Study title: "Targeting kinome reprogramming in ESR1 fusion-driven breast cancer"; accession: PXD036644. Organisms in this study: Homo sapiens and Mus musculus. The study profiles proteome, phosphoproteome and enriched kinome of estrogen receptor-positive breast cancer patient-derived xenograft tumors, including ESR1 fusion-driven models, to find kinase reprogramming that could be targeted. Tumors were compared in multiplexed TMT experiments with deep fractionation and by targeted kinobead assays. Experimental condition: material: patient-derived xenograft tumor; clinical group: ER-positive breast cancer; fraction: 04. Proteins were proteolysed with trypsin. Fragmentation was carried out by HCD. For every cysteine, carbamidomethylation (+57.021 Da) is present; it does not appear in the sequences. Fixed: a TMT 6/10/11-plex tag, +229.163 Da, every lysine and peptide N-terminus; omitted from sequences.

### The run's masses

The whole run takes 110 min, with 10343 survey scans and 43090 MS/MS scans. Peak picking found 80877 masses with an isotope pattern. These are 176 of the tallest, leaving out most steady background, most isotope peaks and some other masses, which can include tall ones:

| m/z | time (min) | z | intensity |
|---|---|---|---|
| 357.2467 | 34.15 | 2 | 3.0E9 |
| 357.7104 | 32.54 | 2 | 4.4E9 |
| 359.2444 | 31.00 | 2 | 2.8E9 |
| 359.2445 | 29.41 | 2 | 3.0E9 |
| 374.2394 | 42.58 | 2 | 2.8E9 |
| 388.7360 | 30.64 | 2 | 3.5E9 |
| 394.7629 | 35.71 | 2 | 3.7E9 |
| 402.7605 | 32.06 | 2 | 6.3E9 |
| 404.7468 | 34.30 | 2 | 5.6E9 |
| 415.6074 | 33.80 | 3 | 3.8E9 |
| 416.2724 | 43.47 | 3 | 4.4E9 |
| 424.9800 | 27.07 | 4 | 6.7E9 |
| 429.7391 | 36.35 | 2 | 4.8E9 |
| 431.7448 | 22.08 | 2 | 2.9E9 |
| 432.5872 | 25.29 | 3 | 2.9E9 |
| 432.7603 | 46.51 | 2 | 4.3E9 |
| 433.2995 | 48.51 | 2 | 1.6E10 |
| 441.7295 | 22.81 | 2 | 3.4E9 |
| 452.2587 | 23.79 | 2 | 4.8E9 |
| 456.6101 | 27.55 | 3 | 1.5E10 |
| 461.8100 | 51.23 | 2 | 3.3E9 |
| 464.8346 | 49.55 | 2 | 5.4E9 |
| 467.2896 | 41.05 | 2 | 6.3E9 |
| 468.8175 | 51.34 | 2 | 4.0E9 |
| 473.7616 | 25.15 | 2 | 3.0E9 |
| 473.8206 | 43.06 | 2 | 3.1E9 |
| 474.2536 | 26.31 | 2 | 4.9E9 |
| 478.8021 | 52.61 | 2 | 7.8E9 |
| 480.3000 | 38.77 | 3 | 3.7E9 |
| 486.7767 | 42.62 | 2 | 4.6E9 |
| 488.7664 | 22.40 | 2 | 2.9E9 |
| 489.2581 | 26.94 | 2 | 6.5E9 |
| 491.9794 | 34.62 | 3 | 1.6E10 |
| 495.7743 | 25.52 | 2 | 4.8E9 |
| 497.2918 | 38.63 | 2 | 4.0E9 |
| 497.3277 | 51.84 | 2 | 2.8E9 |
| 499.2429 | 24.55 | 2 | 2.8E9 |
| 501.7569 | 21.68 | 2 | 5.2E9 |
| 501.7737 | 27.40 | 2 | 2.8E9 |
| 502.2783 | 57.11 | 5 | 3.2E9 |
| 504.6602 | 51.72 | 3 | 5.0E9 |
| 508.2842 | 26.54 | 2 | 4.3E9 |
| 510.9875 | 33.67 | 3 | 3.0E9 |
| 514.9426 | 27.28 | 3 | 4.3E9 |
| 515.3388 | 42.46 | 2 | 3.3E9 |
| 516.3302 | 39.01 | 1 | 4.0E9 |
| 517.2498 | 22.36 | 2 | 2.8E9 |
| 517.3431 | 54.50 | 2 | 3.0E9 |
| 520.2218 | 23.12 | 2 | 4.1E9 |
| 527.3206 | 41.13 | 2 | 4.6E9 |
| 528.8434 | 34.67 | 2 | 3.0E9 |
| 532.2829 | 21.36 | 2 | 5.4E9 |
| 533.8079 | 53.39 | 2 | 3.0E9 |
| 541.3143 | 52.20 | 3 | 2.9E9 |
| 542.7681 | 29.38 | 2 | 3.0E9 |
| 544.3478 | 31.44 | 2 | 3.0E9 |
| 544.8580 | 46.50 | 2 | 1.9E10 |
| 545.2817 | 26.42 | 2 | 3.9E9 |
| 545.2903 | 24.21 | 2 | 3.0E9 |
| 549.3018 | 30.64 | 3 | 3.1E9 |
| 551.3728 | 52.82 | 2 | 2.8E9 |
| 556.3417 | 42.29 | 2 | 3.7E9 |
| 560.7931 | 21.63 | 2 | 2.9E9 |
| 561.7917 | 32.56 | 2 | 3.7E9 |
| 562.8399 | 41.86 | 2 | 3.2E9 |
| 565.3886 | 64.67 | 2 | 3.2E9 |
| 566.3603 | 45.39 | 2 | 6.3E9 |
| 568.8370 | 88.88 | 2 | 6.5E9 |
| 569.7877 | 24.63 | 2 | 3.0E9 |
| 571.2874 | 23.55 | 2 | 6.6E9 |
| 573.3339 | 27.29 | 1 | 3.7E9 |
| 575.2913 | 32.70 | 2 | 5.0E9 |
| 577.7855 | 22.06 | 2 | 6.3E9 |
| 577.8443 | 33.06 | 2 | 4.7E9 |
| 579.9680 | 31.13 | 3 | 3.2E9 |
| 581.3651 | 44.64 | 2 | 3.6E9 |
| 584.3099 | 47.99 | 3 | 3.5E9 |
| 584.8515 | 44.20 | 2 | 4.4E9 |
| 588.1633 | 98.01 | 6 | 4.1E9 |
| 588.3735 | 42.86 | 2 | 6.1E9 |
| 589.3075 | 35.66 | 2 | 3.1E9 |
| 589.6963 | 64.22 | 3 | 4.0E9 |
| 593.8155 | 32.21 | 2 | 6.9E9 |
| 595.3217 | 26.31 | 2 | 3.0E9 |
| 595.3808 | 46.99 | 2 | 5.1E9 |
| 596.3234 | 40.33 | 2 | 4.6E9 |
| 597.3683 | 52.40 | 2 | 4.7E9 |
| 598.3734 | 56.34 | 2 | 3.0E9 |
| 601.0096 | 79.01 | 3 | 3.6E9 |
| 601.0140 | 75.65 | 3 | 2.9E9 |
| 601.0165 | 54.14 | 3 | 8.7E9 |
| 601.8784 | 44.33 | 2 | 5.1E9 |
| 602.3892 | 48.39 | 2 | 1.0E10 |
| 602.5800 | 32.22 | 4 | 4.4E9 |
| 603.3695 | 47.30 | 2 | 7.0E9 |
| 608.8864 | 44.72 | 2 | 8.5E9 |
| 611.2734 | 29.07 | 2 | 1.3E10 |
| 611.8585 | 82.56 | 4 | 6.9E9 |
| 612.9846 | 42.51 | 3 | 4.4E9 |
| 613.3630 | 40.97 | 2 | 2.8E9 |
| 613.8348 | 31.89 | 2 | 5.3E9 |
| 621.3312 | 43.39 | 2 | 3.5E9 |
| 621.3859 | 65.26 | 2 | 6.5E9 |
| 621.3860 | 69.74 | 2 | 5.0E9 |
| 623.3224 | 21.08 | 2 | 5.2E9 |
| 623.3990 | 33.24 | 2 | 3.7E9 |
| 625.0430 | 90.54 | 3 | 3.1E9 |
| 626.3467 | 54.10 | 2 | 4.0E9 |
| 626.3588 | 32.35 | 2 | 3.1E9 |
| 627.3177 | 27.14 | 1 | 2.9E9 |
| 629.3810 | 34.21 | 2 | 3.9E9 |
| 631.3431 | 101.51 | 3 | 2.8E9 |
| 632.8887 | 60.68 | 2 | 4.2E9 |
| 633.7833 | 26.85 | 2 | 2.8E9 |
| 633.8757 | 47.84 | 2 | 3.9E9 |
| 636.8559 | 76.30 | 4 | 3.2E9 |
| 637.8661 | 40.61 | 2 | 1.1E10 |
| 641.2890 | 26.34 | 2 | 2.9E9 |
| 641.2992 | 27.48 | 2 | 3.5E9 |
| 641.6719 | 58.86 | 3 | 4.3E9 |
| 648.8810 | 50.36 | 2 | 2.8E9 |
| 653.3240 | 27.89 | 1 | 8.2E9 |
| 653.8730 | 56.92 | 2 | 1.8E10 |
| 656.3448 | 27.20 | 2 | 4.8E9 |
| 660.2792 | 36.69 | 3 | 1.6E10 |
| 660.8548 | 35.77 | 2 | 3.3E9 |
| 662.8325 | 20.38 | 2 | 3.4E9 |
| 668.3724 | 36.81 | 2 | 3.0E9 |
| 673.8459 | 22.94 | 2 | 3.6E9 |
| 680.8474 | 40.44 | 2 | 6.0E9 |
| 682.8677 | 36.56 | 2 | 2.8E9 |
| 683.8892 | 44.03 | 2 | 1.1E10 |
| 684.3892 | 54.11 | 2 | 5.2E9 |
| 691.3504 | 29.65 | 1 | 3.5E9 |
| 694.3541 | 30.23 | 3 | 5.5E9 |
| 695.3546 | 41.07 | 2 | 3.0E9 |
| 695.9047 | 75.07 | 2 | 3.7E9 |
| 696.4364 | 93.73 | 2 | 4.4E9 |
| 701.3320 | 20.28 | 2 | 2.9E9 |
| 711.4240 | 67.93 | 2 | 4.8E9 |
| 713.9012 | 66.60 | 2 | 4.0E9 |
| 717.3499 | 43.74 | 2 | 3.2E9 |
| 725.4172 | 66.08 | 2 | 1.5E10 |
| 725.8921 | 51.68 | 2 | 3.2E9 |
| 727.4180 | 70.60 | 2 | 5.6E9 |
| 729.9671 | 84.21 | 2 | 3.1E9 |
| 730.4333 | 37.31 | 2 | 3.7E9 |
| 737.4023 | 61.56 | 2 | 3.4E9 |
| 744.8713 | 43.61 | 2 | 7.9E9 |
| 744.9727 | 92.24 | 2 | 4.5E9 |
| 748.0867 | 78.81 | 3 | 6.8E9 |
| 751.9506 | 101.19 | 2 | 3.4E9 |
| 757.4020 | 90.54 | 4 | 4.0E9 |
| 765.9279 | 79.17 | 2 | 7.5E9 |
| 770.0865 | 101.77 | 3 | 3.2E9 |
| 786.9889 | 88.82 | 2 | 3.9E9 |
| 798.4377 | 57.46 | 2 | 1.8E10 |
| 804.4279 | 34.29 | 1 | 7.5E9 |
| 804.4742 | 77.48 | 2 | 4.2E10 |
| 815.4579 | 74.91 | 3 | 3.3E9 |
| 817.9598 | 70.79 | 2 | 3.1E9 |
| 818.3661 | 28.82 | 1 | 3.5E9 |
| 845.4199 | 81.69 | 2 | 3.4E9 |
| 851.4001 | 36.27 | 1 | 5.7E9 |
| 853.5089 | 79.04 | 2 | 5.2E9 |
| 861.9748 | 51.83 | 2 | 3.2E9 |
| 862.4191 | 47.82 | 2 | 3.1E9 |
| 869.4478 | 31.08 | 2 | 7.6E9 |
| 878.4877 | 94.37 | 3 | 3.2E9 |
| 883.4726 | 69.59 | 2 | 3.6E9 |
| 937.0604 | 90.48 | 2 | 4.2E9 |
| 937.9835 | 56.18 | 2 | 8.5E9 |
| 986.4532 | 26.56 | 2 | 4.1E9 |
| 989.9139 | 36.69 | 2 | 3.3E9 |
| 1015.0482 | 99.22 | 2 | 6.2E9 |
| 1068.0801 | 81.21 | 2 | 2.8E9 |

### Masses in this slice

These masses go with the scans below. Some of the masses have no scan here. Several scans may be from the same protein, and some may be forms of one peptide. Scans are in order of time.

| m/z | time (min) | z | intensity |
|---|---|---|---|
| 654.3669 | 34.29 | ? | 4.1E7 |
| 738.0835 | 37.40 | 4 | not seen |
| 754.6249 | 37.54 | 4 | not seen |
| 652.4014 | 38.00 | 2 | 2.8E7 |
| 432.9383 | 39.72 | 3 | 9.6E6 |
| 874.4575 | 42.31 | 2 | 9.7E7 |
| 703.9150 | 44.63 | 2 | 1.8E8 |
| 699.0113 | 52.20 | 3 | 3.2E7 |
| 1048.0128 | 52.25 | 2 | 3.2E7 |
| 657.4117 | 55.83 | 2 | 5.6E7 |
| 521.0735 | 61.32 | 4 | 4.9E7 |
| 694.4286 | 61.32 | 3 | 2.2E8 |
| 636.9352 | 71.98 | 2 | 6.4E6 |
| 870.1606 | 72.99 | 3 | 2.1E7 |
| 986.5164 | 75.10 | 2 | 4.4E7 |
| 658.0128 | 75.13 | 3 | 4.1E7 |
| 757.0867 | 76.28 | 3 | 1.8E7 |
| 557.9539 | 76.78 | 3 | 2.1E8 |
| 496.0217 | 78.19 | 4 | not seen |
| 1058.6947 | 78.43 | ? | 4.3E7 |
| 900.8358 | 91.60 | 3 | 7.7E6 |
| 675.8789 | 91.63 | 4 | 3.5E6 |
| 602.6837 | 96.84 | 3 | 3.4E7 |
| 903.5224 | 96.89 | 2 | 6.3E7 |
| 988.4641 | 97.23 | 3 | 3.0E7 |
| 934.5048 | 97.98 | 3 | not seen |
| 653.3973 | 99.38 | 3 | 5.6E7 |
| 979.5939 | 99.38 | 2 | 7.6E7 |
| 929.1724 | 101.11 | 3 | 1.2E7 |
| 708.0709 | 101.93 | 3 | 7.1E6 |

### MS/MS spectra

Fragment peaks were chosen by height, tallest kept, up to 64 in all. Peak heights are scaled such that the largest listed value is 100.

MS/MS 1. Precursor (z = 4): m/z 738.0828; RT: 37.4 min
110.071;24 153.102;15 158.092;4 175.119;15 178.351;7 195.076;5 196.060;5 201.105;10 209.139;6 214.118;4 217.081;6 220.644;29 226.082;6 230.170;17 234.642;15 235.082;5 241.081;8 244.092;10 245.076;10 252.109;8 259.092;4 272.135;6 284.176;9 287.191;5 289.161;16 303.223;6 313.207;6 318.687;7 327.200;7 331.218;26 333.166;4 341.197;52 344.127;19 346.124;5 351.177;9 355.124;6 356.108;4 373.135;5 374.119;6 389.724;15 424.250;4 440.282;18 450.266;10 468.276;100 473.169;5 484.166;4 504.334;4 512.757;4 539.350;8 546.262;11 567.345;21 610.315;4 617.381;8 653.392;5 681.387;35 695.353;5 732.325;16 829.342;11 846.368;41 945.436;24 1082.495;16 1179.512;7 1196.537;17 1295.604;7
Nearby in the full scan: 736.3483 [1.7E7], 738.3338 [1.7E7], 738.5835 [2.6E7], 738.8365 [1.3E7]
Annotation: imm H at 110.071, y1-NH3 at 158.092, y1 at 175.119, VN internal at 214.118, DE-CO internal at 217.081, EN-H2O internal at 226.082, cleaved tag at 230.170, b2^2 at 234.642, EE-H2O internal at 241.081, EN internal at 244.092, DE internal at 245.076, NH internal at 252.109, EE internal at 259.092, y2-NH3 at 272.135, b3^2 at 284.176, y2 at 289.161, a1 at 303.223, b1 at 331.218, b4^2 at 341.197, PMD internal at 344.127, HVN internal at 351.177, EEN-H2O internal at 355.124, DEE-H2O internal at 356.108, EEN internal at 373.135, DEE internal at 374.119, b5^2 at 389.724, a2 at 440.282, b2-H2O at 450.266, b2 at 468.276, PMDE internal at 473.169, b7^2 at 512.757, a3 at 539.350, y4 at 546.262, b3 at 567.345, a4 at 653.392, b4 at 681.387, y6 at 732.325, y7-NH3 at 829.342, y7 at 846.368, y8 at 945.436, y9 at 1082.495, y10-NH3 at 1179.512, y10 at 1196.537, y11 at 1295.604
Top hit: THVNPMDEEENEVNHVNGEQENR (prob. 99%)
Source protein: WD repeat-containing protein 48 (WDR48, Q8TAF3, Homo sapiens)

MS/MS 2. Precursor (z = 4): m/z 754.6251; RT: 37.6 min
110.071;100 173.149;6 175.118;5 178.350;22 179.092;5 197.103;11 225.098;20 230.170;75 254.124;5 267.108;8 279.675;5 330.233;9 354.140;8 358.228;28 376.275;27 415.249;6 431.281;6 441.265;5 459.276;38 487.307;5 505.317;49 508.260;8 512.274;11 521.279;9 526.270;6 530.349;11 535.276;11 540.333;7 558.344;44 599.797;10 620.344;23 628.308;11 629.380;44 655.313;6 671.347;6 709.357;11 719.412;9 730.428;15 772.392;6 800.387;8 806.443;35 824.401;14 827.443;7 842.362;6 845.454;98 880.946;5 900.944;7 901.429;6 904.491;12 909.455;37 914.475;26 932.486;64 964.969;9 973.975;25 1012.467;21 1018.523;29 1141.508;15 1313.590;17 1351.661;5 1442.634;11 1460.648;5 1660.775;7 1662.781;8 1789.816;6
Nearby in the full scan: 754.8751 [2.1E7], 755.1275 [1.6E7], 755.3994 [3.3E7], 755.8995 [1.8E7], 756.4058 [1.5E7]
Annotation: imm H at 110.071, SH-CO internal at 197.103, SH internal at 225.098, cleaved tag at 230.170, HE internal at 267.108, a1 at 330.233, SHE internal at 354.140, b1 at 358.228, y1 at 376.275, a2 at 431.281, b2-H2O at 441.265, b2 at 459.276, y2-H2O at 487.307, y2 at 505.317, b8-H2O^2 at 526.270, a3 at 530.349, b8^2 at 535.276, b3-H2O at 540.333, b3 at 558.344, b9^2 at 599.797, y3 at 620.344, b10^2 at 628.308, b4 at 629.380, y10^2 at 709.357, y4 at 719.412, b5 at 730.428, y5 at 806.443, y12^2 at 824.401, b6-H2O at 827.443, b6 at 845.454, y13^2 at 880.946, y14-NH3^2 at 900.944, a7 at 904.491, y14^2 at 909.455, b7-H2O at 914.475, b7 at 932.486, y15-H2O^2 at 964.969, y15^2 at 973.975, y7 at 1018.523, b11-NH3 at 1351.661
Top hit: QTVATDSHEGLTENREPDSVDEK (prob. 99%)
Source protein: DNA polymerase iota (POLI, Q9UNA4, Homo sapiens)

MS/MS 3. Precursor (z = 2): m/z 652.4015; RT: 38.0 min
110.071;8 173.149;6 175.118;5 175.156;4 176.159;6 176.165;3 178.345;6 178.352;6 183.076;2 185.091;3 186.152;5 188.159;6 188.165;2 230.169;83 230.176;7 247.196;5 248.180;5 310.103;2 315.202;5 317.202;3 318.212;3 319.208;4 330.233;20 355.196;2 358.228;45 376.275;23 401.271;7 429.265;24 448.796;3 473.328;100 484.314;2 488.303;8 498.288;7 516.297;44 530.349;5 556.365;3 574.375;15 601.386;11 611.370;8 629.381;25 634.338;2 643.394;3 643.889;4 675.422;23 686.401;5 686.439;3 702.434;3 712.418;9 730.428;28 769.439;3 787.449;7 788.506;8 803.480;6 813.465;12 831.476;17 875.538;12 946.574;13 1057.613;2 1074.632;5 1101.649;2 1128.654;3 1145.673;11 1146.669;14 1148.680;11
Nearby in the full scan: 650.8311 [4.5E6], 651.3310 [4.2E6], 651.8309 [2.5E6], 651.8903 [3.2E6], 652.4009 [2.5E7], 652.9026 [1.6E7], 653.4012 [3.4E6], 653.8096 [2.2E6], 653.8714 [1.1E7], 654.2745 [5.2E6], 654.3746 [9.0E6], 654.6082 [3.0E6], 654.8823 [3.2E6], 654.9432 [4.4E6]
Annotation: cleaved tag at 230.169, a1 at 330.233, b1 at 358.228, y1 at 376.275, a2 at 401.271, b2 at 429.265, y2 at 473.328, a3 at 488.303, b3-H2O at 498.288, b3 at 516.297, y3-H2O at 556.365, y3 at 574.375, a4 at 601.386, b4-H2O at 611.370, b4 at 629.381, precursor-H2O^2 at 643.394, precursor-NH3^2 at 643.889, y4 at 675.422, a5 at 702.434, b5-H2O at 712.418, b5 at 730.428, y5 at 788.506, a6 at 803.480, b6-H2O at 813.465, b6 at 831.476, y6 at 875.538, y7 at 946.574
Top hit: QASITTPK (prob. 99%)
Source protein: Ubiquitin carboxyl-terminal hydrolase 16 (USP16, Q9Y5T5, Homo sapiens)

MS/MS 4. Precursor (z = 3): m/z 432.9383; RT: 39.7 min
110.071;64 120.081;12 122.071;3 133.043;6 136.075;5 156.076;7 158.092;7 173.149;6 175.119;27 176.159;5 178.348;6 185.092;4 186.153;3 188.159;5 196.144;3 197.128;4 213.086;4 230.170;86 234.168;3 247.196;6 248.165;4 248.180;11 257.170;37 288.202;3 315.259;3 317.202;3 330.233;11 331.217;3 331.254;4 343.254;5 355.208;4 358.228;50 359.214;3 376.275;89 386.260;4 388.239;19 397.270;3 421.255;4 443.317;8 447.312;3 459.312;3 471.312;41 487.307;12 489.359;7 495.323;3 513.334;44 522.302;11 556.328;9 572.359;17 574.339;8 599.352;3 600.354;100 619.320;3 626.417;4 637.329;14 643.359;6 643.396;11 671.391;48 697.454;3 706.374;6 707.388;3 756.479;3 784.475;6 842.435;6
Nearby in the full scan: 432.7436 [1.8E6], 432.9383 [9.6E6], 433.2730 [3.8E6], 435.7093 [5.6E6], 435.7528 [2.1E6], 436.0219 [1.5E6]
Annotation: imm H at 110.071, cleaved tag at 230.170, y2^2 at 257.170, a1 at 330.233, b1 at 358.228, y1 at 376.275, a2 at 443.317, b2 at 471.312, y2-H2O at 495.323, y2 at 513.334, a3 at 572.359, b3 at 600.354, y3 at 626.417, a4 at 643.396, b4 at 671.391, y4 at 697.454, a5 at 756.479, b5 at 784.475
Top hit: QLEAIHK (prob. 70%) / QIEAIHK (prob. 30%)
Mass alone cannot separate the I and L versions.
Source protein: Splicing factor 3A subunit 1 (SF3A1, Q15459, Homo sapiens) (or a close relative)

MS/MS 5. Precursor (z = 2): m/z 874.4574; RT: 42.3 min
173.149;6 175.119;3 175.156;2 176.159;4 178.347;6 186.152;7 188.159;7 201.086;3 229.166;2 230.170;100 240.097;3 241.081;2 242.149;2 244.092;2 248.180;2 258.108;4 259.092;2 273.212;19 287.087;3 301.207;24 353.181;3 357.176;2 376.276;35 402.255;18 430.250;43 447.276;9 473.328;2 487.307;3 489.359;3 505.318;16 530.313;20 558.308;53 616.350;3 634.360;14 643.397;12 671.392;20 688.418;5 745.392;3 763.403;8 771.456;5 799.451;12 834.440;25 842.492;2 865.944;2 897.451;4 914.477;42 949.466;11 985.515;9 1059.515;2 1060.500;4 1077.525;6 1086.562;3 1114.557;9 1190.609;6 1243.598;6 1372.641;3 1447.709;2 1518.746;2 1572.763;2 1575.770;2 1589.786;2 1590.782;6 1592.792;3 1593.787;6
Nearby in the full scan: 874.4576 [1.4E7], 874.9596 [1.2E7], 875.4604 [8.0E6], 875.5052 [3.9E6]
Annotation: AE internal at 201.086, cleaved tag at 230.170, EQ-H2O internal at 240.097, EE-H2O internal at 241.081, QL internal at 242.149, QD internal at 244.092, EQ internal at 258.108, EE internal at 259.092, a1 at 273.212, b1 at 301.207, LQD internal at 357.176, y1 at 376.276, a2 at 402.255, b2 at 430.250, y2-H2O at 487.307, y2 at 505.318, a3 at 530.313, b3 at 558.308, y3-H2O at 616.350, y3 at 634.360, a4 at 643.397, b4 at 671.392, y4-H2O at 745.392, y4 at 763.403, a5 at 771.456, b5 at 799.451, y5 at 834.440, precursor-NH3^2 at 865.944, b6-NH3 at 897.451, b6 at 914.477, y6 at 949.466, b7 at 985.515, y7-H2O at 1059.515, y7-NH3 at 1060.500, y7 at 1077.525, a8 at 1086.562, b8 at 1114.557, y8 at 1190.609, b9 at 1243.598, b10 at 1372.641, y10 at 1447.709
Top hit: AEQLQDAEEEK (prob. 99%)
Source protein: Thioredoxin-related transmembrane protein 4 (TMX4, Q9H1E5, Homo sapiens)

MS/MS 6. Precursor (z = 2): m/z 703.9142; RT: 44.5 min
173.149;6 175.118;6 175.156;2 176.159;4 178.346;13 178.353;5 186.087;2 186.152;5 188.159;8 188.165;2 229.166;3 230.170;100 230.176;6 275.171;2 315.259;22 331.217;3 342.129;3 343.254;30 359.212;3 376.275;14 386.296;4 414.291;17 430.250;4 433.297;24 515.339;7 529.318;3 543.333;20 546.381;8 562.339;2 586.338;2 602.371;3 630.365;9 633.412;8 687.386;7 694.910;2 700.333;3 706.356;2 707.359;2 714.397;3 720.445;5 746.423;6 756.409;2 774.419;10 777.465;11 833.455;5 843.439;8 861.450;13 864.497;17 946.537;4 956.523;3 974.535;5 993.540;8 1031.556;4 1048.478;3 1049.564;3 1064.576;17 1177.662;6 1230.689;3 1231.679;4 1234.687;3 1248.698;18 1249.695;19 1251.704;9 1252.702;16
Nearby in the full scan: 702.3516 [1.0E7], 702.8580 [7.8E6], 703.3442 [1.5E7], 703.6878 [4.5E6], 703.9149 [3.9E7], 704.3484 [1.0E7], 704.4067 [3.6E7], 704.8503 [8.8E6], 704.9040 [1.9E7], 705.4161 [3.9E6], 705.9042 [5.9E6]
Annotation: cleaved tag at 230.170, a1 at 315.259, b1 at 343.254, y1 at 376.275, a2 at 386.296, b2 at 414.291, y2 at 433.297, a3 at 515.339, b3 at 543.333, y3 at 546.381, a4 at 602.371, b4 at 630.365, y4 at 633.412, b5 at 687.386, precursor-H2O^2 at 694.910, y5 at 720.445, a6 at 746.423, b6-H2O at 756.409, b6 at 774.419, y6 at 777.465, a7 at 833.455, b7-H2O at 843.439, b7 at 861.450, y7 at 864.497, a8 at 946.537, b8-H2O at 956.523, b8 at 974.535, y8 at 993.540, b9 at 1031.556, y9 at 1064.576
Top hit: LAESGSSLGK (prob. 99%)
Source protein: FAD synthase (FLAD1, Q8NFF5, Homo sapiens)

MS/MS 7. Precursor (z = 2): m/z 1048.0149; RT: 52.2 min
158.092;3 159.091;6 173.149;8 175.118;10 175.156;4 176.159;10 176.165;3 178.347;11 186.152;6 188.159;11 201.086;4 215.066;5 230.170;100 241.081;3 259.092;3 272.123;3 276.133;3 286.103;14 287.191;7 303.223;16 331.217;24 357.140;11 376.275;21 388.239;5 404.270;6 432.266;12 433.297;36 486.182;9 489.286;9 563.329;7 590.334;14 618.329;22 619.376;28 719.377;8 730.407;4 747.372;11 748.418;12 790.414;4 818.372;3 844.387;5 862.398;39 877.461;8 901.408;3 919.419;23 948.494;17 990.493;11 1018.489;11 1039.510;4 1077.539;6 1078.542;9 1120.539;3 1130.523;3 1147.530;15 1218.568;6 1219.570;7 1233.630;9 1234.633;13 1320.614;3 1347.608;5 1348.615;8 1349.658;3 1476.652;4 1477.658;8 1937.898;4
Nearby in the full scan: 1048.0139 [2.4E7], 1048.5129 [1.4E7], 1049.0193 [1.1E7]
Annotation: imm W at 159.091, EA internal at 201.086, cleaved tag at 230.170, EE-H2O internal at 241.081, EE internal at 259.092, N(deam)GV internal at 272.123, a1 at 303.223, b1 at 331.217, y1 at 376.275, a2 at 404.270, b2 at 432.266, y2 at 433.297, b3 at 489.286, a4 at 590.334, b4 at 618.329, y3 at 619.376, a5 at 719.377, y4-H2O at 730.407, b5 at 747.372, y4 at 748.418, b6-H2O at 844.387, b6 at 862.398, y5 at 877.461, b7-H2O at 901.408, b7 at 919.419, y6 at 948.494, a8 at 990.493, b8 at 1018.489, precursor-NH3^2 at 1039.510, y7 at 1077.539, b9 at 1147.530, b10 at 1218.568, b10+i at 1219.570, y9 at 1233.630, y9+i at 1234.633, b11 at 1347.608, b12 at 1476.652
Top hit: TTGEEN(deam)GVEAEEWGK (prob. 99%)
Source protein: Dynamin-1-like protein (DNM1L, O00429, Homo sapiens)

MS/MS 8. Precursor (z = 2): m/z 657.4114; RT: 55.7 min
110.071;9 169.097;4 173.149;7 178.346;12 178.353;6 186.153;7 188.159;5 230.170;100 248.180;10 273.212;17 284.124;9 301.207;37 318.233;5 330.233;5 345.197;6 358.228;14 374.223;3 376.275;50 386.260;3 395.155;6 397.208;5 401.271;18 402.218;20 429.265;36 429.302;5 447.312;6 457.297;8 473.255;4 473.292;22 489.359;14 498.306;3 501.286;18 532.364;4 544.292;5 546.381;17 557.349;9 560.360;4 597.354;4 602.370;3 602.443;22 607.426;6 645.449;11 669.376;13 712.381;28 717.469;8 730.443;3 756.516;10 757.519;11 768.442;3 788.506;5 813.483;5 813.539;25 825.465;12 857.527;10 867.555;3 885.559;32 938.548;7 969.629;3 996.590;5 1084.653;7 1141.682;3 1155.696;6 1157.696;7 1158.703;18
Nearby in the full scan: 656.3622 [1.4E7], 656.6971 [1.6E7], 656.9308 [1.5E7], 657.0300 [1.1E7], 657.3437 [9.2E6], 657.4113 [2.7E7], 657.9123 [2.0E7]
Annotation: cleaved tag at 230.170, a1 at 273.212, APD internal at 284.124, b1 at 301.207, y1 at 376.275, APDI internal at 397.208, a2 at 401.271, b2 at 429.265, y2 at 489.359, y7-H2O^2 at 498.306, b4 at 597.354, y3 at 602.443, b5 at 712.381, y4 at 717.469, b6 at 825.465, y6-H2O at 867.555, y6 at 885.559, b7 at 938.548, y7-NH3 at 996.590
Top hit: AQAPDILK (prob. 70%) / AQPADILK (prob. 30%)
The peaks leave doubt about the order of one residue pair.
Source protein: Sodium-dependent phosphate transport protein 2C (SLC34A3, Q8N130, Homo sapiens), if the peptide is right

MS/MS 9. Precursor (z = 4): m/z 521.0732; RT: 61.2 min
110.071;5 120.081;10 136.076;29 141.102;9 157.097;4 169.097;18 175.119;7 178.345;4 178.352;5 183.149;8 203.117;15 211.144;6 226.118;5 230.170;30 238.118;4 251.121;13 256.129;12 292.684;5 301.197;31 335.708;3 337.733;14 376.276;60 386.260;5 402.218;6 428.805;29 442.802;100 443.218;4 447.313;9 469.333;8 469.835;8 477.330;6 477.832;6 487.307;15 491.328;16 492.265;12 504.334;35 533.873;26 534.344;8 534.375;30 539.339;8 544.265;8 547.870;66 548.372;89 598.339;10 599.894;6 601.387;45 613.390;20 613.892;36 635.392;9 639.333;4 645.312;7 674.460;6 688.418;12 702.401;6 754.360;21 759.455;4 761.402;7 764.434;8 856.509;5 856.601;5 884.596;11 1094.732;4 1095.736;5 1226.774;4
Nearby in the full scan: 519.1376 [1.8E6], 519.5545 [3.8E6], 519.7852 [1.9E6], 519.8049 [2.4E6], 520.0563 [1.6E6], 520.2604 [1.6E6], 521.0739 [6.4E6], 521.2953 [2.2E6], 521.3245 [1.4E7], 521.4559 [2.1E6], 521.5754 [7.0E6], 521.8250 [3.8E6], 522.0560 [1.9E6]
Annotation: PA-CO internal at 141.102, PA internal at 169.097, PI-CO internal at 183.149, PI internal at 211.144, PQ internal at 226.118, cleaved tag at 230.170, PAS-H2O internal at 238.118, PAS internal at 256.129, y3-NH3^2 at 292.684, y3^2 at 301.197, y4-H2O^2 at 335.708, b2^2 at 337.733, y1 at 376.276, b3^2 at 386.260, b4^2 at 442.802, y2-NH3 at 487.307, b5^2 at 491.328, y2 at 504.334, b6^2 at 547.870, b6^2+i at 548.372, y3 at 601.387, b7^2 at 613.390, b2 at 674.460, y4 at 688.418, y5 at 759.455, y6 at 856.509, a4 at 856.601, b4 at 884.596, b6 at 1094.732
Top hit: SKPIPIMPASPQK (prob. 99%)
Source protein: Dynamin-1-like protein (DNM1L, O00429, Homo sapiens)

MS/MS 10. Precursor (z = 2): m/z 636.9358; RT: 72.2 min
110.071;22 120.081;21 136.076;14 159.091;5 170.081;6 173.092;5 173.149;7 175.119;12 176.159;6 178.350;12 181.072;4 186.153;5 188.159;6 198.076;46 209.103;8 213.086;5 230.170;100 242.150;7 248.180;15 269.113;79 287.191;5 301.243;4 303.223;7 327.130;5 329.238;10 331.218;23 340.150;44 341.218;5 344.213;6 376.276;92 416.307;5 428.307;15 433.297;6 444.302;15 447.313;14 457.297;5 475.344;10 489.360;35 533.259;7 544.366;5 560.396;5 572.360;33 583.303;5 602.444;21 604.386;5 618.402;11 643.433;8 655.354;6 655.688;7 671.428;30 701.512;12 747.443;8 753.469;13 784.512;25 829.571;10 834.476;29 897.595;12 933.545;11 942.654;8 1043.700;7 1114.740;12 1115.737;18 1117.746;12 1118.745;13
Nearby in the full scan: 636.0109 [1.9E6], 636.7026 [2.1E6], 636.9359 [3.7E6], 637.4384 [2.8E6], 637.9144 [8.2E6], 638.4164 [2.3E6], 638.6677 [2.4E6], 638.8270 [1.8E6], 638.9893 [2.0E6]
Annotation: cleaved tag at 230.170, a1 at 303.223, b1 at 331.218, LQV internal at 341.218, y1 at 376.276, a2 at 416.307, b2 at 444.302, y2 at 489.360, a3 at 544.366, b3 at 572.360, y3 at 602.444, a4 at 643.433, b4 at 671.428, y4 at 701.512, b5 at 784.512, y5 at 829.571, b6 at 897.595, y6 at 942.654
Top hit: TLQVLIK (prob. 65%) / TIQVILK (prob. 35%)
Mass alone cannot separate the I and L versions.
Source protein: Nucleoporin p54 (NUP54, Q7Z3B4, Homo sapiens) (or a close relative)

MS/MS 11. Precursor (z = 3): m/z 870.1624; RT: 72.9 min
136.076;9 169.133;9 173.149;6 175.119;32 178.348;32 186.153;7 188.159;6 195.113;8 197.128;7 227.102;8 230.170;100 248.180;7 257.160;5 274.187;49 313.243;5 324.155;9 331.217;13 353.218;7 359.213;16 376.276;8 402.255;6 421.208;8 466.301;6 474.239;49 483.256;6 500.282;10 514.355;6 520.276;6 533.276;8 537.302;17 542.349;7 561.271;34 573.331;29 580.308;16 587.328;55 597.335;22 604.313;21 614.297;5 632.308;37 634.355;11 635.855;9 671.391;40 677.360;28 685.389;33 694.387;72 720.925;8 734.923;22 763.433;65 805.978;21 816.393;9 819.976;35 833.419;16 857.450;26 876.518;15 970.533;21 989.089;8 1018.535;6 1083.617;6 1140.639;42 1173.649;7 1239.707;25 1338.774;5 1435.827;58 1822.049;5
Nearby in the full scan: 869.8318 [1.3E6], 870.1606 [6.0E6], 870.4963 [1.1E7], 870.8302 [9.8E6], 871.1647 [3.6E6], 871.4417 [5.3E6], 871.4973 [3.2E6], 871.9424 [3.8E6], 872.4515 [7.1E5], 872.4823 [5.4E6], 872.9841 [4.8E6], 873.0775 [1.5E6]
Annotation: imm Y at 136.076, PV-CO internal at 169.133, y1 at 175.119, PP internal at 195.113, PV internal at 197.128, PE internal at 227.102, cleaved tag at 230.170, y2-NH3 at 257.160, y2 at 274.187, PPE internal at 324.155, a1 at 331.217, PVVG internal at 353.218, b1 at 359.213, PPPE internal at 421.208, PVVGI internal at 466.301, b2 at 474.239, y4-NH3 at 483.256, y4 at 500.282, PPPEV internal at 520.276, a3 at 533.276, PSK internal at 542.349, b3 at 561.271, y5-NH3 at 580.308, b7^2 at 587.328, y5 at 597.335, a4 at 604.313, b4-H2O at 614.297, b4 at 632.308, b8^2 at 635.855, y6-NH3 at 677.360, b9^2 at 685.389, y6 at 694.387, b10^2 at 734.923, b11^2 at 763.433, b6 at 816.393, b12^2 at 819.976, y7 at 857.450, b13^2 at 876.518, y8 at 970.533, y16^2 at 989.089, y9 at 1083.617, y10 at 1140.639, b7 at 1173.649, y11 at 1239.707, y12 at 1338.774, y13 at 1435.827
Top hit: EDSAPSKPVVGIIYPPPEVR (prob. 99%)
Source protein: Splicing factor 3A subunit 1 (SF3A1, Q15459, Homo sapiens)

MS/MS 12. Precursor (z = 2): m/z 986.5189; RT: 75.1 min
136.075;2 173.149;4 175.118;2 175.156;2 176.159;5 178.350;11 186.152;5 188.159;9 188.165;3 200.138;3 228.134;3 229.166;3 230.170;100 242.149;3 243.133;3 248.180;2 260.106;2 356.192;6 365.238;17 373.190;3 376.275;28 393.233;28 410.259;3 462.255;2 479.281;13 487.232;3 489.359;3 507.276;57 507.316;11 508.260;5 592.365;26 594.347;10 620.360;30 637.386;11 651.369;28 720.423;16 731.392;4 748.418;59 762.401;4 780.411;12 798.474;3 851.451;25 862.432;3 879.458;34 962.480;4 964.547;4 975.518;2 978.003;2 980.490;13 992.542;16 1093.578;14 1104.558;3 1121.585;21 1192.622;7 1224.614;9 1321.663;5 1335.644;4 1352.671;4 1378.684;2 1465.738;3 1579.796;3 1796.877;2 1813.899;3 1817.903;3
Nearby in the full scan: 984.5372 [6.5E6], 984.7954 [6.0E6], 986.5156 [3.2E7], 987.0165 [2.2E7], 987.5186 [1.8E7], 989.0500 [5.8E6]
Annotation: imm Y at 136.075, NL-CO internal at 200.138, NL internal at 228.134, cleaved tag at 230.170, LQ internal at 242.149, LE internal at 243.133, QM internal at 260.106, NLQ internal at 356.192, a1 at 365.238, LQM internal at 373.190, y1 at 376.275, b1 at 393.233, a2 at 479.281, NLQM internal at 487.232, b2 at 507.276, y2 at 507.316, a3 at 592.365, y3 at 594.347, b3 at 620.360, y4 at 651.369, a4 at 720.423, b4-NH3 at 731.392, b4 at 748.418, y5-H2O at 762.401, y5 at 780.411, y6 at 851.451, b5-NH3 at 862.432, b5 at 879.458, y7-H2O at 962.480, a6 at 964.547, b6-NH3 at 975.518, precursor-NH3^2 at 978.003, y7 at 980.490, b6 at 992.542, y8 at 1093.578, b7-NH3 at 1104.558, b7 at 1121.585, b8 at 1192.622, y9 at 1224.614, b9 at 1321.663, y10-NH3 at 1335.644, y10 at 1352.671, b10 at 1378.684, y12 at 1579.796
Top hit: YNLQMLEAEGSMK (prob. 99%)
Source protein: FAD synthase (FLAD1, Q8NFF5, Homo sapiens)

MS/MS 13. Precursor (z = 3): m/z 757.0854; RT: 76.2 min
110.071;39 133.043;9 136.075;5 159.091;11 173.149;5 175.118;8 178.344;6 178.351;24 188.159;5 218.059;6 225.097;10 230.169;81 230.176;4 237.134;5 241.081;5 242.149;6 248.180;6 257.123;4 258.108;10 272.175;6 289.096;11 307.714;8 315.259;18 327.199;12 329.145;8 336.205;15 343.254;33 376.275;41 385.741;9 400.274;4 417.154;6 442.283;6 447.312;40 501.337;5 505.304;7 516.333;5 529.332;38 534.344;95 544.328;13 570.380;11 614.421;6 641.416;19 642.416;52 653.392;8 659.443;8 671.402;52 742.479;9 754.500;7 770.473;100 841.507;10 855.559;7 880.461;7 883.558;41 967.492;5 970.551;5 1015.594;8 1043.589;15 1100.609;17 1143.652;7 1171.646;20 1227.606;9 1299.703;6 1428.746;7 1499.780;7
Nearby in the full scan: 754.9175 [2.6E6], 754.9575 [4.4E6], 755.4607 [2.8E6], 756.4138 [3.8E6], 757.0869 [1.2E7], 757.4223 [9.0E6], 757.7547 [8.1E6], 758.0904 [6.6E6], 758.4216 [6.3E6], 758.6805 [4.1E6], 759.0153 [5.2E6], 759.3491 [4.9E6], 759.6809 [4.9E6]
Annotation: imm H at 110.071, imm C(cam) at 133.043, imm W at 159.091, CG internal at 218.059, HS internal at 225.097, cleaved tag at 230.169, VH internal at 237.134, LQ internal at 242.149, GAQ internal at 257.123, QE internal at 258.108, CGA internal at 289.096, a1 at 315.259, y4-H2O^2 at 327.199, AQE internal at 329.145, y4^2 at 336.205, b1 at 343.254, y1 at 376.275, y5^2 at 385.741, CGAQ internal at 417.154, y2 at 447.312, a2 at 501.337, y3-H2O at 516.333, b2 at 529.332, y3 at 534.344, a3 at 614.421, b3 at 642.416, y4-H2O at 653.392, y4 at 671.402, a4 at 742.479, b4 at 770.473, y6 at 841.507, a5 at 855.559, b5 at 883.558, y7 at 970.551, a6 at 1015.594, b6 at 1043.589, b7 at 1100.609, a8 at 1143.652, b8 at 1171.646, b9 at 1299.703, b10 at 1428.746, b11 at 1499.780
Top hit: IWLQLCGAQEAVHSAK (prob. 99%)
Source protein: NEDD4-binding protein 1 (N4BP1, O75113, Homo sapiens)
Probable co-eluting peptide: GLLGALTSTPYSPTQHLER, 3+, precursor 757.42. Ions: y1 at 175.118, b2 at 400.274, b4 at 570.380, b5 at 641.416, b6 at 754.500, y7 at 880.461, y8 at 967.492, y10 at 1227.606

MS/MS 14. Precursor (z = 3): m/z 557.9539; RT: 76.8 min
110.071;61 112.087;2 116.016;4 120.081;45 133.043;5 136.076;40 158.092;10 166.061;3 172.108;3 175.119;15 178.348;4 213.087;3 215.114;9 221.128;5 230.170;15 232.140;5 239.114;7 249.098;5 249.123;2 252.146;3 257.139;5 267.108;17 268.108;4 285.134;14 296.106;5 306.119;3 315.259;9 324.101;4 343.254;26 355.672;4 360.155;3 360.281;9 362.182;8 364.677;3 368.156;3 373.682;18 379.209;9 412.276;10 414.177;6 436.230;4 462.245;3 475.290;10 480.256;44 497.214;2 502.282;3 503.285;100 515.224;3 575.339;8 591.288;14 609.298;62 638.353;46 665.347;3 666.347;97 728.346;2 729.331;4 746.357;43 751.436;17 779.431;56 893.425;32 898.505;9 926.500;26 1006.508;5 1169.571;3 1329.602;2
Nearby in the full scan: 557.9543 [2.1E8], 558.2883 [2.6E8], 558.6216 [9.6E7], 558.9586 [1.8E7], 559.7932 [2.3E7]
Annotation: imm H at 110.071, imm R-NH3 at 112.087, imm F at 120.081, imm C(cam) at 133.043, imm Y at 136.076, y1-NH3 at 158.092, y1 at 175.119, y2-NH3 at 215.114, TF-CO internal at 221.128, cleaved tag at 230.170, y2 at 232.140, HE-CO internal at 239.114, HE-H2O internal at 249.098, TF internal at 249.123, FH-CO internal at 257.139, HE internal at 267.108, FH internal at 285.134, CY-CO internal at 296.106, a1 at 315.259, CY internal at 324.101, b1 at 343.254, y3-NH3 at 362.182, y6-H2O^2 at 364.677, HET internal at 368.156, y6^2 at 373.682, y3 at 379.209, FHE internal at 414.177, y4-H2O at 462.245, a2 at 475.290, y4 at 480.256, b2 at 503.285, FHET internal at 515.224, y5-H2O at 591.288, y5 at 609.298, a3 at 638.353, b3 at 666.347, y6-H2O at 728.346, y6-NH3 at 729.331, y6 at 746.357, a4 at 751.436, b4 at 779.431, y7 at 893.425, a5 at 898.505, b5 at 926.500, y8 at 1006.508, y9 at 1169.571, y10 at 1329.602
Top hit: ICYIFHETFGR (prob. 99%)
Source protein: Dynamin-1-like protein (DNM1L, O00429, Homo sapiens)

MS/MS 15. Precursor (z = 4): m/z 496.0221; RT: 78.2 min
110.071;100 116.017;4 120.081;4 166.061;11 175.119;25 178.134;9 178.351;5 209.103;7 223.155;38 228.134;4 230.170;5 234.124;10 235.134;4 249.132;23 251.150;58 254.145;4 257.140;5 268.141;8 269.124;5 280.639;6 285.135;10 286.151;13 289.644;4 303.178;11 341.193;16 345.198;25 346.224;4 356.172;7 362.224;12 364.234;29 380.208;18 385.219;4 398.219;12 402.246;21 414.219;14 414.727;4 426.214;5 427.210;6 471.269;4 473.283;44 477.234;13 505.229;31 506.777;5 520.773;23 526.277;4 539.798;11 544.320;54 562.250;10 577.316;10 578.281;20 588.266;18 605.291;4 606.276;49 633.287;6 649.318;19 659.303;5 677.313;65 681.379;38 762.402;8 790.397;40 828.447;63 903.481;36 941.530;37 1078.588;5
Annotation: imm H at 110.071, imm F at 120.081, y1 at 175.119, HA internal at 209.103, LH-CO internal at 223.155, VQ internal at 228.134, cleaved tag at 230.170, LH internal at 251.150, FH-CO internal at 257.140, FH internal at 285.135, y2-NH3 at 286.151, y2 at 303.178, y6^2 at 341.193, b1 at 345.198, FHA internal at 356.172, LLH internal at 364.234, y3-NH3 at 385.219, HLF internal at 398.219, y3 at 402.246, y7^2 at 414.727, FHAA internal at 427.210, y8^2 at 471.269, y4 at 473.283, a2 at 477.234, b2 at 505.229, b7^2 at 520.773, y9^2 at 539.798, y5 at 544.320, b8^2 at 577.316, a3 at 578.281, b3-H2O at 588.266, b3 at 606.276, a4 at 649.318, b4-H2O at 659.303, b4 at 677.313, y6 at 681.379, a5 at 762.402, b5 at 790.397, y7 at 828.447, b6 at 903.481, y8 at 941.530, y9 at 1078.588
Top hit: DCTALLHLFHAAVQR (prob. 99%)
Source protein: FAD synthase (FLAD1, Q8NFF5, Homo sapiens)

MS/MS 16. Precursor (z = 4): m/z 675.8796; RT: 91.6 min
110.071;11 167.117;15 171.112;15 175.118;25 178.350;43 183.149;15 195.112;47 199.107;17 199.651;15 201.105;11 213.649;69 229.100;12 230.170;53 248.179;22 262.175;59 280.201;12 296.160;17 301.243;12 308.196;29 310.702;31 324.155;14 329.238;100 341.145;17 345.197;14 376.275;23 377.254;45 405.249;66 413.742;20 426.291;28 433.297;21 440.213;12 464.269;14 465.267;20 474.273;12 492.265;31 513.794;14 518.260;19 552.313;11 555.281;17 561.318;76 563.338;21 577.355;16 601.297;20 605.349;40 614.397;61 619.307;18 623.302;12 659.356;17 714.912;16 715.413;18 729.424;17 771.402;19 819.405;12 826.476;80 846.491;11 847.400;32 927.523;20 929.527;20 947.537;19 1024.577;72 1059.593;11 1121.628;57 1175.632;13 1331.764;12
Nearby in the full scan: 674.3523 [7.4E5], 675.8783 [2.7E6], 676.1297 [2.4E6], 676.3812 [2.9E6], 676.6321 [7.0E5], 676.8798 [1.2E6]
Annotation: y1 at 175.118, cleaved tag at 230.170, PPT internal at 296.160, a1 at 301.243, PPL internal at 308.196, PPE internal at 324.155, b1 at 329.238, PDQ internal at 341.145, PPPL internal at 405.249, y7^2 at 413.742, b2 at 426.291, PDQV internal at 440.213, y8^2 at 464.269, PPPPE internal at 518.260, y10-H2O^2 at 552.313, y10^2 at 561.318, y5 at 614.397, PPPPET internal at 619.307, y13^2 at 714.912, y13^2+i at 715.413, y6 at 729.424, y7 at 826.476, b6 at 846.491, y8 at 927.523, b7-H2O at 929.527, b7 at 947.537, y9 at 1024.577, y10 at 1121.628, b9 at 1175.632, y12 at 1331.764
Top hit: VPPPPETPMPPPLPPTPDQVIVR (prob. 99%)
Source protein: Splicing factor 3A subunit 1 (SF3A1, Q15459, Homo sapiens)

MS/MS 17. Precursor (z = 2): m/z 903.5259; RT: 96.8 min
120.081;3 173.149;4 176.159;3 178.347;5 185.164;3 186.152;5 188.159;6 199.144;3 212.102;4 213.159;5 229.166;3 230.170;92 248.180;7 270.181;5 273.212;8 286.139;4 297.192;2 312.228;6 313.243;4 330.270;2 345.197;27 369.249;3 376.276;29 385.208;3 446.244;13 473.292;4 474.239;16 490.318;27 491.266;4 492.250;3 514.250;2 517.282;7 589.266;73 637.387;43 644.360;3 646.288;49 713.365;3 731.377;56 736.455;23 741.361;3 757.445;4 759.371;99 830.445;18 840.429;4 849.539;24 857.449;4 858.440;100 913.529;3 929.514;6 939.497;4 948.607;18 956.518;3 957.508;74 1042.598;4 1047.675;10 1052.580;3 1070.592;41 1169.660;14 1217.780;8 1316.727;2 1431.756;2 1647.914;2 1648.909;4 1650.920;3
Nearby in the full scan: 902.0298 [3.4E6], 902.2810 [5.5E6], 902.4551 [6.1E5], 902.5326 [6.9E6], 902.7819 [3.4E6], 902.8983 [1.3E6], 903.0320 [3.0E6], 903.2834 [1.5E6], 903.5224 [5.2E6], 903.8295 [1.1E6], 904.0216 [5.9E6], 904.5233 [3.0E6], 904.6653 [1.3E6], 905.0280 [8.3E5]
Annotation: imm F at 120.081, LV-CO internal at 185.164, VV internal at 199.144, LV internal at 213.159, cleaved tag at 230.170, GLV internal at 270.181, DGL internal at 286.139, LVV internal at 312.228, b1 at 345.197, GLVV internal at 369.249, y1 at 376.276, DGLV internal at 385.208, a2 at 446.244, y2-NH3 at 473.292, b2 at 474.239, y2 at 490.318, b3 at 589.266, y3 at 637.387, b4 at 646.288, a5 at 731.377, y4 at 736.455, b5-H2O at 741.361, b5 at 759.371, a6 at 830.445, b6-H2O at 840.429, y5 at 849.539, b6 at 858.440, a7 at 929.514, b7-H2O at 939.497, y6 at 948.607, b7 at 957.508, a8 at 1042.598, y7 at 1047.675, b8-H2O at 1052.580, b8 at 1070.592, b9 at 1169.660, y9 at 1217.780, b10 at 1316.727
Top hit: DEDGLVVLVFNK (prob. 99%)
Source protein: Nucleoporin p54 (NUP54, Q7Z3B4, Homo sapiens)

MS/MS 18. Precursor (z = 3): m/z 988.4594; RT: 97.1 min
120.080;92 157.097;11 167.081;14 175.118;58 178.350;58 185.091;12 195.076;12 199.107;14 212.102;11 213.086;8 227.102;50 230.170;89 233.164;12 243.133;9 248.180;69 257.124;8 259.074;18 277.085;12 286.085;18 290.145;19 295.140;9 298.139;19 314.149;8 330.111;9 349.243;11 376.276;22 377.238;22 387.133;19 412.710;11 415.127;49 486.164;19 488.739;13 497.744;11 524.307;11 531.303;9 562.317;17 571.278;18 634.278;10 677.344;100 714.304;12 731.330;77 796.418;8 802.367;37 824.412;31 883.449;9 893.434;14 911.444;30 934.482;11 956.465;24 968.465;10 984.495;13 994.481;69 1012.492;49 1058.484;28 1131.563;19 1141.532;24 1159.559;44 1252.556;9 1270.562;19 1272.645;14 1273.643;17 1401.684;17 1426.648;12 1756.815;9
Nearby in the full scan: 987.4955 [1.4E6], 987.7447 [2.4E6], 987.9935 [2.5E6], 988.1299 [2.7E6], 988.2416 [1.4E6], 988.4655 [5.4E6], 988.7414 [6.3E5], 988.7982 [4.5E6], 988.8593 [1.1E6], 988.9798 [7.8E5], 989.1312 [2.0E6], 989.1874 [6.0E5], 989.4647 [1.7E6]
Annotation: -
Top hit: no reliable match
A peptide near this m/z would explain some peaks: FGQDFSTFLEAGVEM(ox)AGQAPSQEDR, 3+, precursor 988.13. Ions: y1 at 175.118, y2 at 290.145, b3 at 562.317, y5 at 634.278, b4 at 677.344, y6 at 731.330, y7 at 802.367, b5 at 824.412, b6 at 911.444, b7 at 1012.492, y10 at 1058.484, b8 at 1159.559, b9 at 1272.645, b10 at 1401.684

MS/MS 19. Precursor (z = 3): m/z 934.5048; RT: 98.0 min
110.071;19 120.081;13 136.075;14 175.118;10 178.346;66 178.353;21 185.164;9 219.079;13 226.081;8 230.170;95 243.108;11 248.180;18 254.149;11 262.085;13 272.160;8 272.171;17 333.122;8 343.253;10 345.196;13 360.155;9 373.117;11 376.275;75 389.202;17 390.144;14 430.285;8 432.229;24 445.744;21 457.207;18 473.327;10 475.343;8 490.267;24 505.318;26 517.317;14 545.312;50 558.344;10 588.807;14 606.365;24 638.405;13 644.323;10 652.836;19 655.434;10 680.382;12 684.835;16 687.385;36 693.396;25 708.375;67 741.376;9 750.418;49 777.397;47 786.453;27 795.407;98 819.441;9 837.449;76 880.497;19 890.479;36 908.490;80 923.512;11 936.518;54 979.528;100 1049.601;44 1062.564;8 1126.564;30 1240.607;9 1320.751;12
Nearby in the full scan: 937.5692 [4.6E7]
Annotation: imm Y at 136.075, AM(ox) internal at 219.079, cleaved tag at 230.170, NQ internal at 243.108, SLA-H2O internal at 254.149, M(ox)N internal at 262.085, SLA internal at 272.160, AM(ox)N internal at 333.122, b1 at 345.196, y1 at 376.275, M(ox)NQ internal at 390.144, b2 at 432.229, y2 at 505.318, a3 at 517.317, b3 at 545.312, y3 at 606.365, a4 at 680.382, y4 at 693.396, b4 at 708.375, y5 at 750.418, b5-H2O at 777.397, b5 at 795.407, y6-H2O at 819.441, y6 at 837.449, a6 at 880.497, b6-H2O at 890.479, b6 at 908.490, y7 at 936.518, b7 at 979.528, y8 at 1049.601, b8-CH4SO at 1062.564, b8 at 1126.564, b9 at 1240.607, y11 at 1320.751
Top hit: DSIYSLAM(ox)NQLGTIIVSGSTEK (prob. 99%)
Source protein: WD repeat-containing protein 48 (WDR48, Q8TAF3, Homo sapiens)

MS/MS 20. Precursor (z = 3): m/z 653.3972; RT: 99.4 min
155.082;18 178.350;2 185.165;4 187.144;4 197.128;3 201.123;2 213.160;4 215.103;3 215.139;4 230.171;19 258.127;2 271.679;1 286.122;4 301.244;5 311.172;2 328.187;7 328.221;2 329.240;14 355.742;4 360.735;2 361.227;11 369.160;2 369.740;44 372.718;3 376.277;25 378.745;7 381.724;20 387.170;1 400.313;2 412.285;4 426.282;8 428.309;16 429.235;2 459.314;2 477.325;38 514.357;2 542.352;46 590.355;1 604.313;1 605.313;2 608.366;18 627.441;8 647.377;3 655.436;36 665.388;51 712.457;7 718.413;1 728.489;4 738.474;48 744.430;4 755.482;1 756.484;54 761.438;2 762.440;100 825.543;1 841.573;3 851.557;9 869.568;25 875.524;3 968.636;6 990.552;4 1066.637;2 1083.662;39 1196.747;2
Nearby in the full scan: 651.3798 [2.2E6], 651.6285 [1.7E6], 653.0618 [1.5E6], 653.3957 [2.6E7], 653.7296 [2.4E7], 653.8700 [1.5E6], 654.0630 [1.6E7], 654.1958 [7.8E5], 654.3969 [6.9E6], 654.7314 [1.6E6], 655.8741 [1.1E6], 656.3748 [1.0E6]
Annotation: PG internal at 155.082, LV-CO internal at 185.165, LT-CO internal at 187.144, LT-H2O internal at 197.128, LV internal at 213.160, VD internal at 215.103, LT internal at 215.139, cleaved tag at 230.171, PGM internal at 286.122, a1 at 301.244, LVD internal at 328.187, LTL internal at 328.221, b1 at 329.240, y5-H2O^2 at 372.718, y1 at 376.277, y5^2 at 381.724, PGMT internal at 387.170, a2 at 400.313, b2 at 428.309, TLVD internal at 429.235, y2-H2O at 459.314, y2 at 477.325, a3 at 514.357, b3 at 542.352, y3-H2O at 590.355, y3 at 608.366, a4 at 627.441, y4-H2O at 647.377, b4 at 655.436, y4 at 665.388, a5 at 728.489, b5-H2O at 738.474, y5-H2O at 744.430, b5 at 756.484, y5 at 762.440, a6 at 841.573, b6-H2O at 851.557, b6 at 869.568, y6 at 875.524, b7 at 968.636, y7 at 990.552, b8-NH3 at 1066.637, b8 at 1083.662, b9 at 1196.747
Top hit: VVNLTLVDLPGMTK (prob. 99%)
Source protein: Dynamin-1-like protein (DNM1L, O00429, Homo sapiens)

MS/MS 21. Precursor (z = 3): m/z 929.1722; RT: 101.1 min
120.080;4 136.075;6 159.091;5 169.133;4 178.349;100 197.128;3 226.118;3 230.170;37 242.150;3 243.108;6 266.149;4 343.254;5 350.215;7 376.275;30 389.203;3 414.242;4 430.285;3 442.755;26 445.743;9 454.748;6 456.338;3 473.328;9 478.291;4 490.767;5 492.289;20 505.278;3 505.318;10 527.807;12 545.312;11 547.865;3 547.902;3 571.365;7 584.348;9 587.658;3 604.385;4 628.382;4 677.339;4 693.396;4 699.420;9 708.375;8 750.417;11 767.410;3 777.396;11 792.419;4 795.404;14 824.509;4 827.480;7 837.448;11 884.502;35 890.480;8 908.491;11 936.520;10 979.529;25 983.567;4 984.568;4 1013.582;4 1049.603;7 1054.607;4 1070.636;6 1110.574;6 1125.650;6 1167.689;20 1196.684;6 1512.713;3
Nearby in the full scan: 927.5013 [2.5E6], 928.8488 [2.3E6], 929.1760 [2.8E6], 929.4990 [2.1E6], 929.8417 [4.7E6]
Against scan 19, this peptide measures about 16.00 Da lighter. The peaks in common include scan 19's b7, y1, y2, y4, y5, y6, y7 and y8. Moved by the same mass: scan 19's b8 to 1110.574.
Annotation: imm Y at 136.075, cleaved tag at 230.170, y1 at 376.275, y2 at 505.318, b3 at 545.312, y4 at 693.396, b4 at 708.375, y5 at 750.417, a5 at 767.410, b5-H2O at 777.396, b5 at 795.404, y6 at 837.448, b6-H2O at 890.480, b6 at 908.491, y7 at 936.520, b7 at 979.529, y8 at 1049.603, b8 at 1110.574
Top hit: DSIYSLAMNQLGTIIVSGSTEK (prob. 99%)
Source protein: WD repeat-containing protein 48 (WDR48, Q8TAF3, Homo sapiens)

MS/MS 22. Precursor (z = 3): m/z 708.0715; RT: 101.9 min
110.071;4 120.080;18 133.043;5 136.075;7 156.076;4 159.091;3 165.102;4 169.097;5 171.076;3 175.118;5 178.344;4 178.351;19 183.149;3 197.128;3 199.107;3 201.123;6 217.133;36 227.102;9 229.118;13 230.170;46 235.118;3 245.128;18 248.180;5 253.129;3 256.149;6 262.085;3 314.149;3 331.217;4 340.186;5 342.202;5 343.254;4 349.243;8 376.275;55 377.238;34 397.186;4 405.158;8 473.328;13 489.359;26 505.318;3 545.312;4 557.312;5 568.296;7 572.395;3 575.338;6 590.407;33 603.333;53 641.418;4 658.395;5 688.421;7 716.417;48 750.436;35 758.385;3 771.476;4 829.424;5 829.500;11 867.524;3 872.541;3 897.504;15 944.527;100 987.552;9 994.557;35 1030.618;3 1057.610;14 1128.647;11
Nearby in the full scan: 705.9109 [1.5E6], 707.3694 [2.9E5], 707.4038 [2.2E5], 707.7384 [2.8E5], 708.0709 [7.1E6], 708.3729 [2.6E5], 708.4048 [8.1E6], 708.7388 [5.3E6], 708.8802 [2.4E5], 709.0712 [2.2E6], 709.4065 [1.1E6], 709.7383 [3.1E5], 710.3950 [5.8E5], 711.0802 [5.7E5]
Annotation: imm F at 120.080, imm C(cam) at 133.043, AP internal at 169.097, PE-CO internal at 199.107, LD-CO internal at 201.123, PF-CO internal at 217.133, PE internal at 227.102, LD internal at 229.118, cleaved tag at 230.170, PF internal at 245.128, CT internal at 262.085, PEI internal at 340.186, ILD internal at 342.202, a1 at 349.243, y1 at 376.275, b1 at 377.238, PFC internal at 405.158, y2 at 489.359, PEILD internal at 568.296, y3-H2O at 572.395, a3 at 575.338, y3 at 590.407, b3 at 603.333, a4 at 688.421, b4 at 716.417, y4 at 750.436, b5 at 829.500, y5 at 897.504, b6 at 944.527, y6 at 994.557, b7 at 1057.610, b8 at 1128.647
Top hit: FPEILDLAPFCTLK (prob. 99%)
Source protein: Ubiquitin carboxyl-terminal hydrolase 16 (USP16, Q9Y5T5, Homo sapiens)

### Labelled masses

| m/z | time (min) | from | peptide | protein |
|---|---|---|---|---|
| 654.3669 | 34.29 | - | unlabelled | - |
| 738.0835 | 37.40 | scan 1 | THVNPMDEEENEVNHVNGEQENR | WDR48 |
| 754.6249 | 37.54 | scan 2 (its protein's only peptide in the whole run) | QTVATDSHEGLTENREPDSVDEK | POLI (rests on one peptide) |
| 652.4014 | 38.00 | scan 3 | QASITTPK | USP16 |
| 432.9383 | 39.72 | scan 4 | QLEAIHK (I or L uncertain) | SF3A1 (or a close relative) |
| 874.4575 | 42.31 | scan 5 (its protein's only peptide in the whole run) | AEQLQDAEEEK | TMX4 (rests on one peptide) |
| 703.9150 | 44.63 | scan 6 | LAESGSSLGK | FLAD1 |
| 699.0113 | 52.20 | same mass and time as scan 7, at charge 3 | TTGEEN(deam)GVEAEEWGK | DNM1L |
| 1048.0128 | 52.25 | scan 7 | TTGEEN(deam)GVEAEEWGK | DNM1L |
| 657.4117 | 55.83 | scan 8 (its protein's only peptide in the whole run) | AQAPDILK (uncertain) | SLC34A3, if the peptide is right (rests on one peptide) |
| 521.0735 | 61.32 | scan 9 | SKPIPIMPASPQK | DNM1L |
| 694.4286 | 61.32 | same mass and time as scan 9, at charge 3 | SKPIPIMPASPQK | DNM1L |
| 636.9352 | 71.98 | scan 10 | TLQVLIK (I or L uncertain) | NUP54 (or a close relative) |
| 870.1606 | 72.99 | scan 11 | EDSAPSKPVVGIIYPPPEVR | SF3A1 |
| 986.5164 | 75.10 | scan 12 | YNLQMLEAEGSMK | FLAD1 |
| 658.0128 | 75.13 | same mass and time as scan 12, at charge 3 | YNLQMLEAEGSMK | FLAD1 |
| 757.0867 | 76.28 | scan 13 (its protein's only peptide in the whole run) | IWLQLCGAQEAVHSAK | N4BP1 (rests on one peptide) |
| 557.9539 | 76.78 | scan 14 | ICYIFHETFGR | DNM1L |
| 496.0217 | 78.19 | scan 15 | DCTALLHLFHAAVQR | FLAD1 |
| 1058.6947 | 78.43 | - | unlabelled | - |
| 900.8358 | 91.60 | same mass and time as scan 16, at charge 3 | VPPPPETPMPPPLPPTPDQVIVR | SF3A1 |
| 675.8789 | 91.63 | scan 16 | VPPPPETPMPPPLPPTPDQVIVR | SF3A1 |
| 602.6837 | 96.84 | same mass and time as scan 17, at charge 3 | DEDGLVVLVFNK | NUP54 |
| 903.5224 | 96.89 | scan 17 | DEDGLVVLVFNK | NUP54 |
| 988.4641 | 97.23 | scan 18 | unlabelled | - |
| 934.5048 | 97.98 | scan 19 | DSIYSLAM(ox)NQLGTIIVSGSTEK | WDR48 |
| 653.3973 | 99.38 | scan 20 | VVNLTLVDLPGMTK | DNM1L |
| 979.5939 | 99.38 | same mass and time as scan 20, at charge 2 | VVNLTLVDLPGMTK | DNM1L |
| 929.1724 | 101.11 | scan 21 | DSIYSLAMNQLGTIIVSGSTEK | WDR48 |
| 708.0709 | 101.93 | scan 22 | FPEILDLAPFCTLK | USP16 |

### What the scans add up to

- Scans 1, 19 and 21: 2 peptides of WD repeat-containing protein 48 (WDR48, Q8TAF3, Homo sapiens). These scans cover residues 169-190 and 477-499 of its 677 residues.
- Scans 3 and 22: 2 peptides of Ubiquitin carboxyl-terminal hydrolase 16 (USP16, Q9Y5T5, Homo sapiens). These scans cover residues 141-148 and 716-729 of its 823 residues.
- Scans 4, 11 and 16: 3 peptides of Splicing factor 3A subunit 1 (SF3A1, Q15459, Homo sapiens). These scans cover residues 31-50, 368-390 and 525-531 of its 793 residues. 1 of the peptides could also come from a close relative.
- Scans 6, 12 and 15: 3 peptides of FAD synthase (FLAD1, Q8NFF5, Homo sapiens). These scans cover residues 369-378, 408-422 and 456-468 of its 587 residues.
- Scans 7, 9, 14 and 20: 4 peptides of Dynamin-1-like protein (DNM1L, O00429, Homo sapiens). These scans cover residues 78-92, 139-152, 366-376 and 607-619 of its 736 residues.
- Scans 10 and 17: 2 peptides of Nucleoporin p54 (NUP54, Q7Z3B4, Homo sapiens). These scans cover residues 186-197 and 386-392 of its 507 residues. 1 of the peptides could also come from a close relative.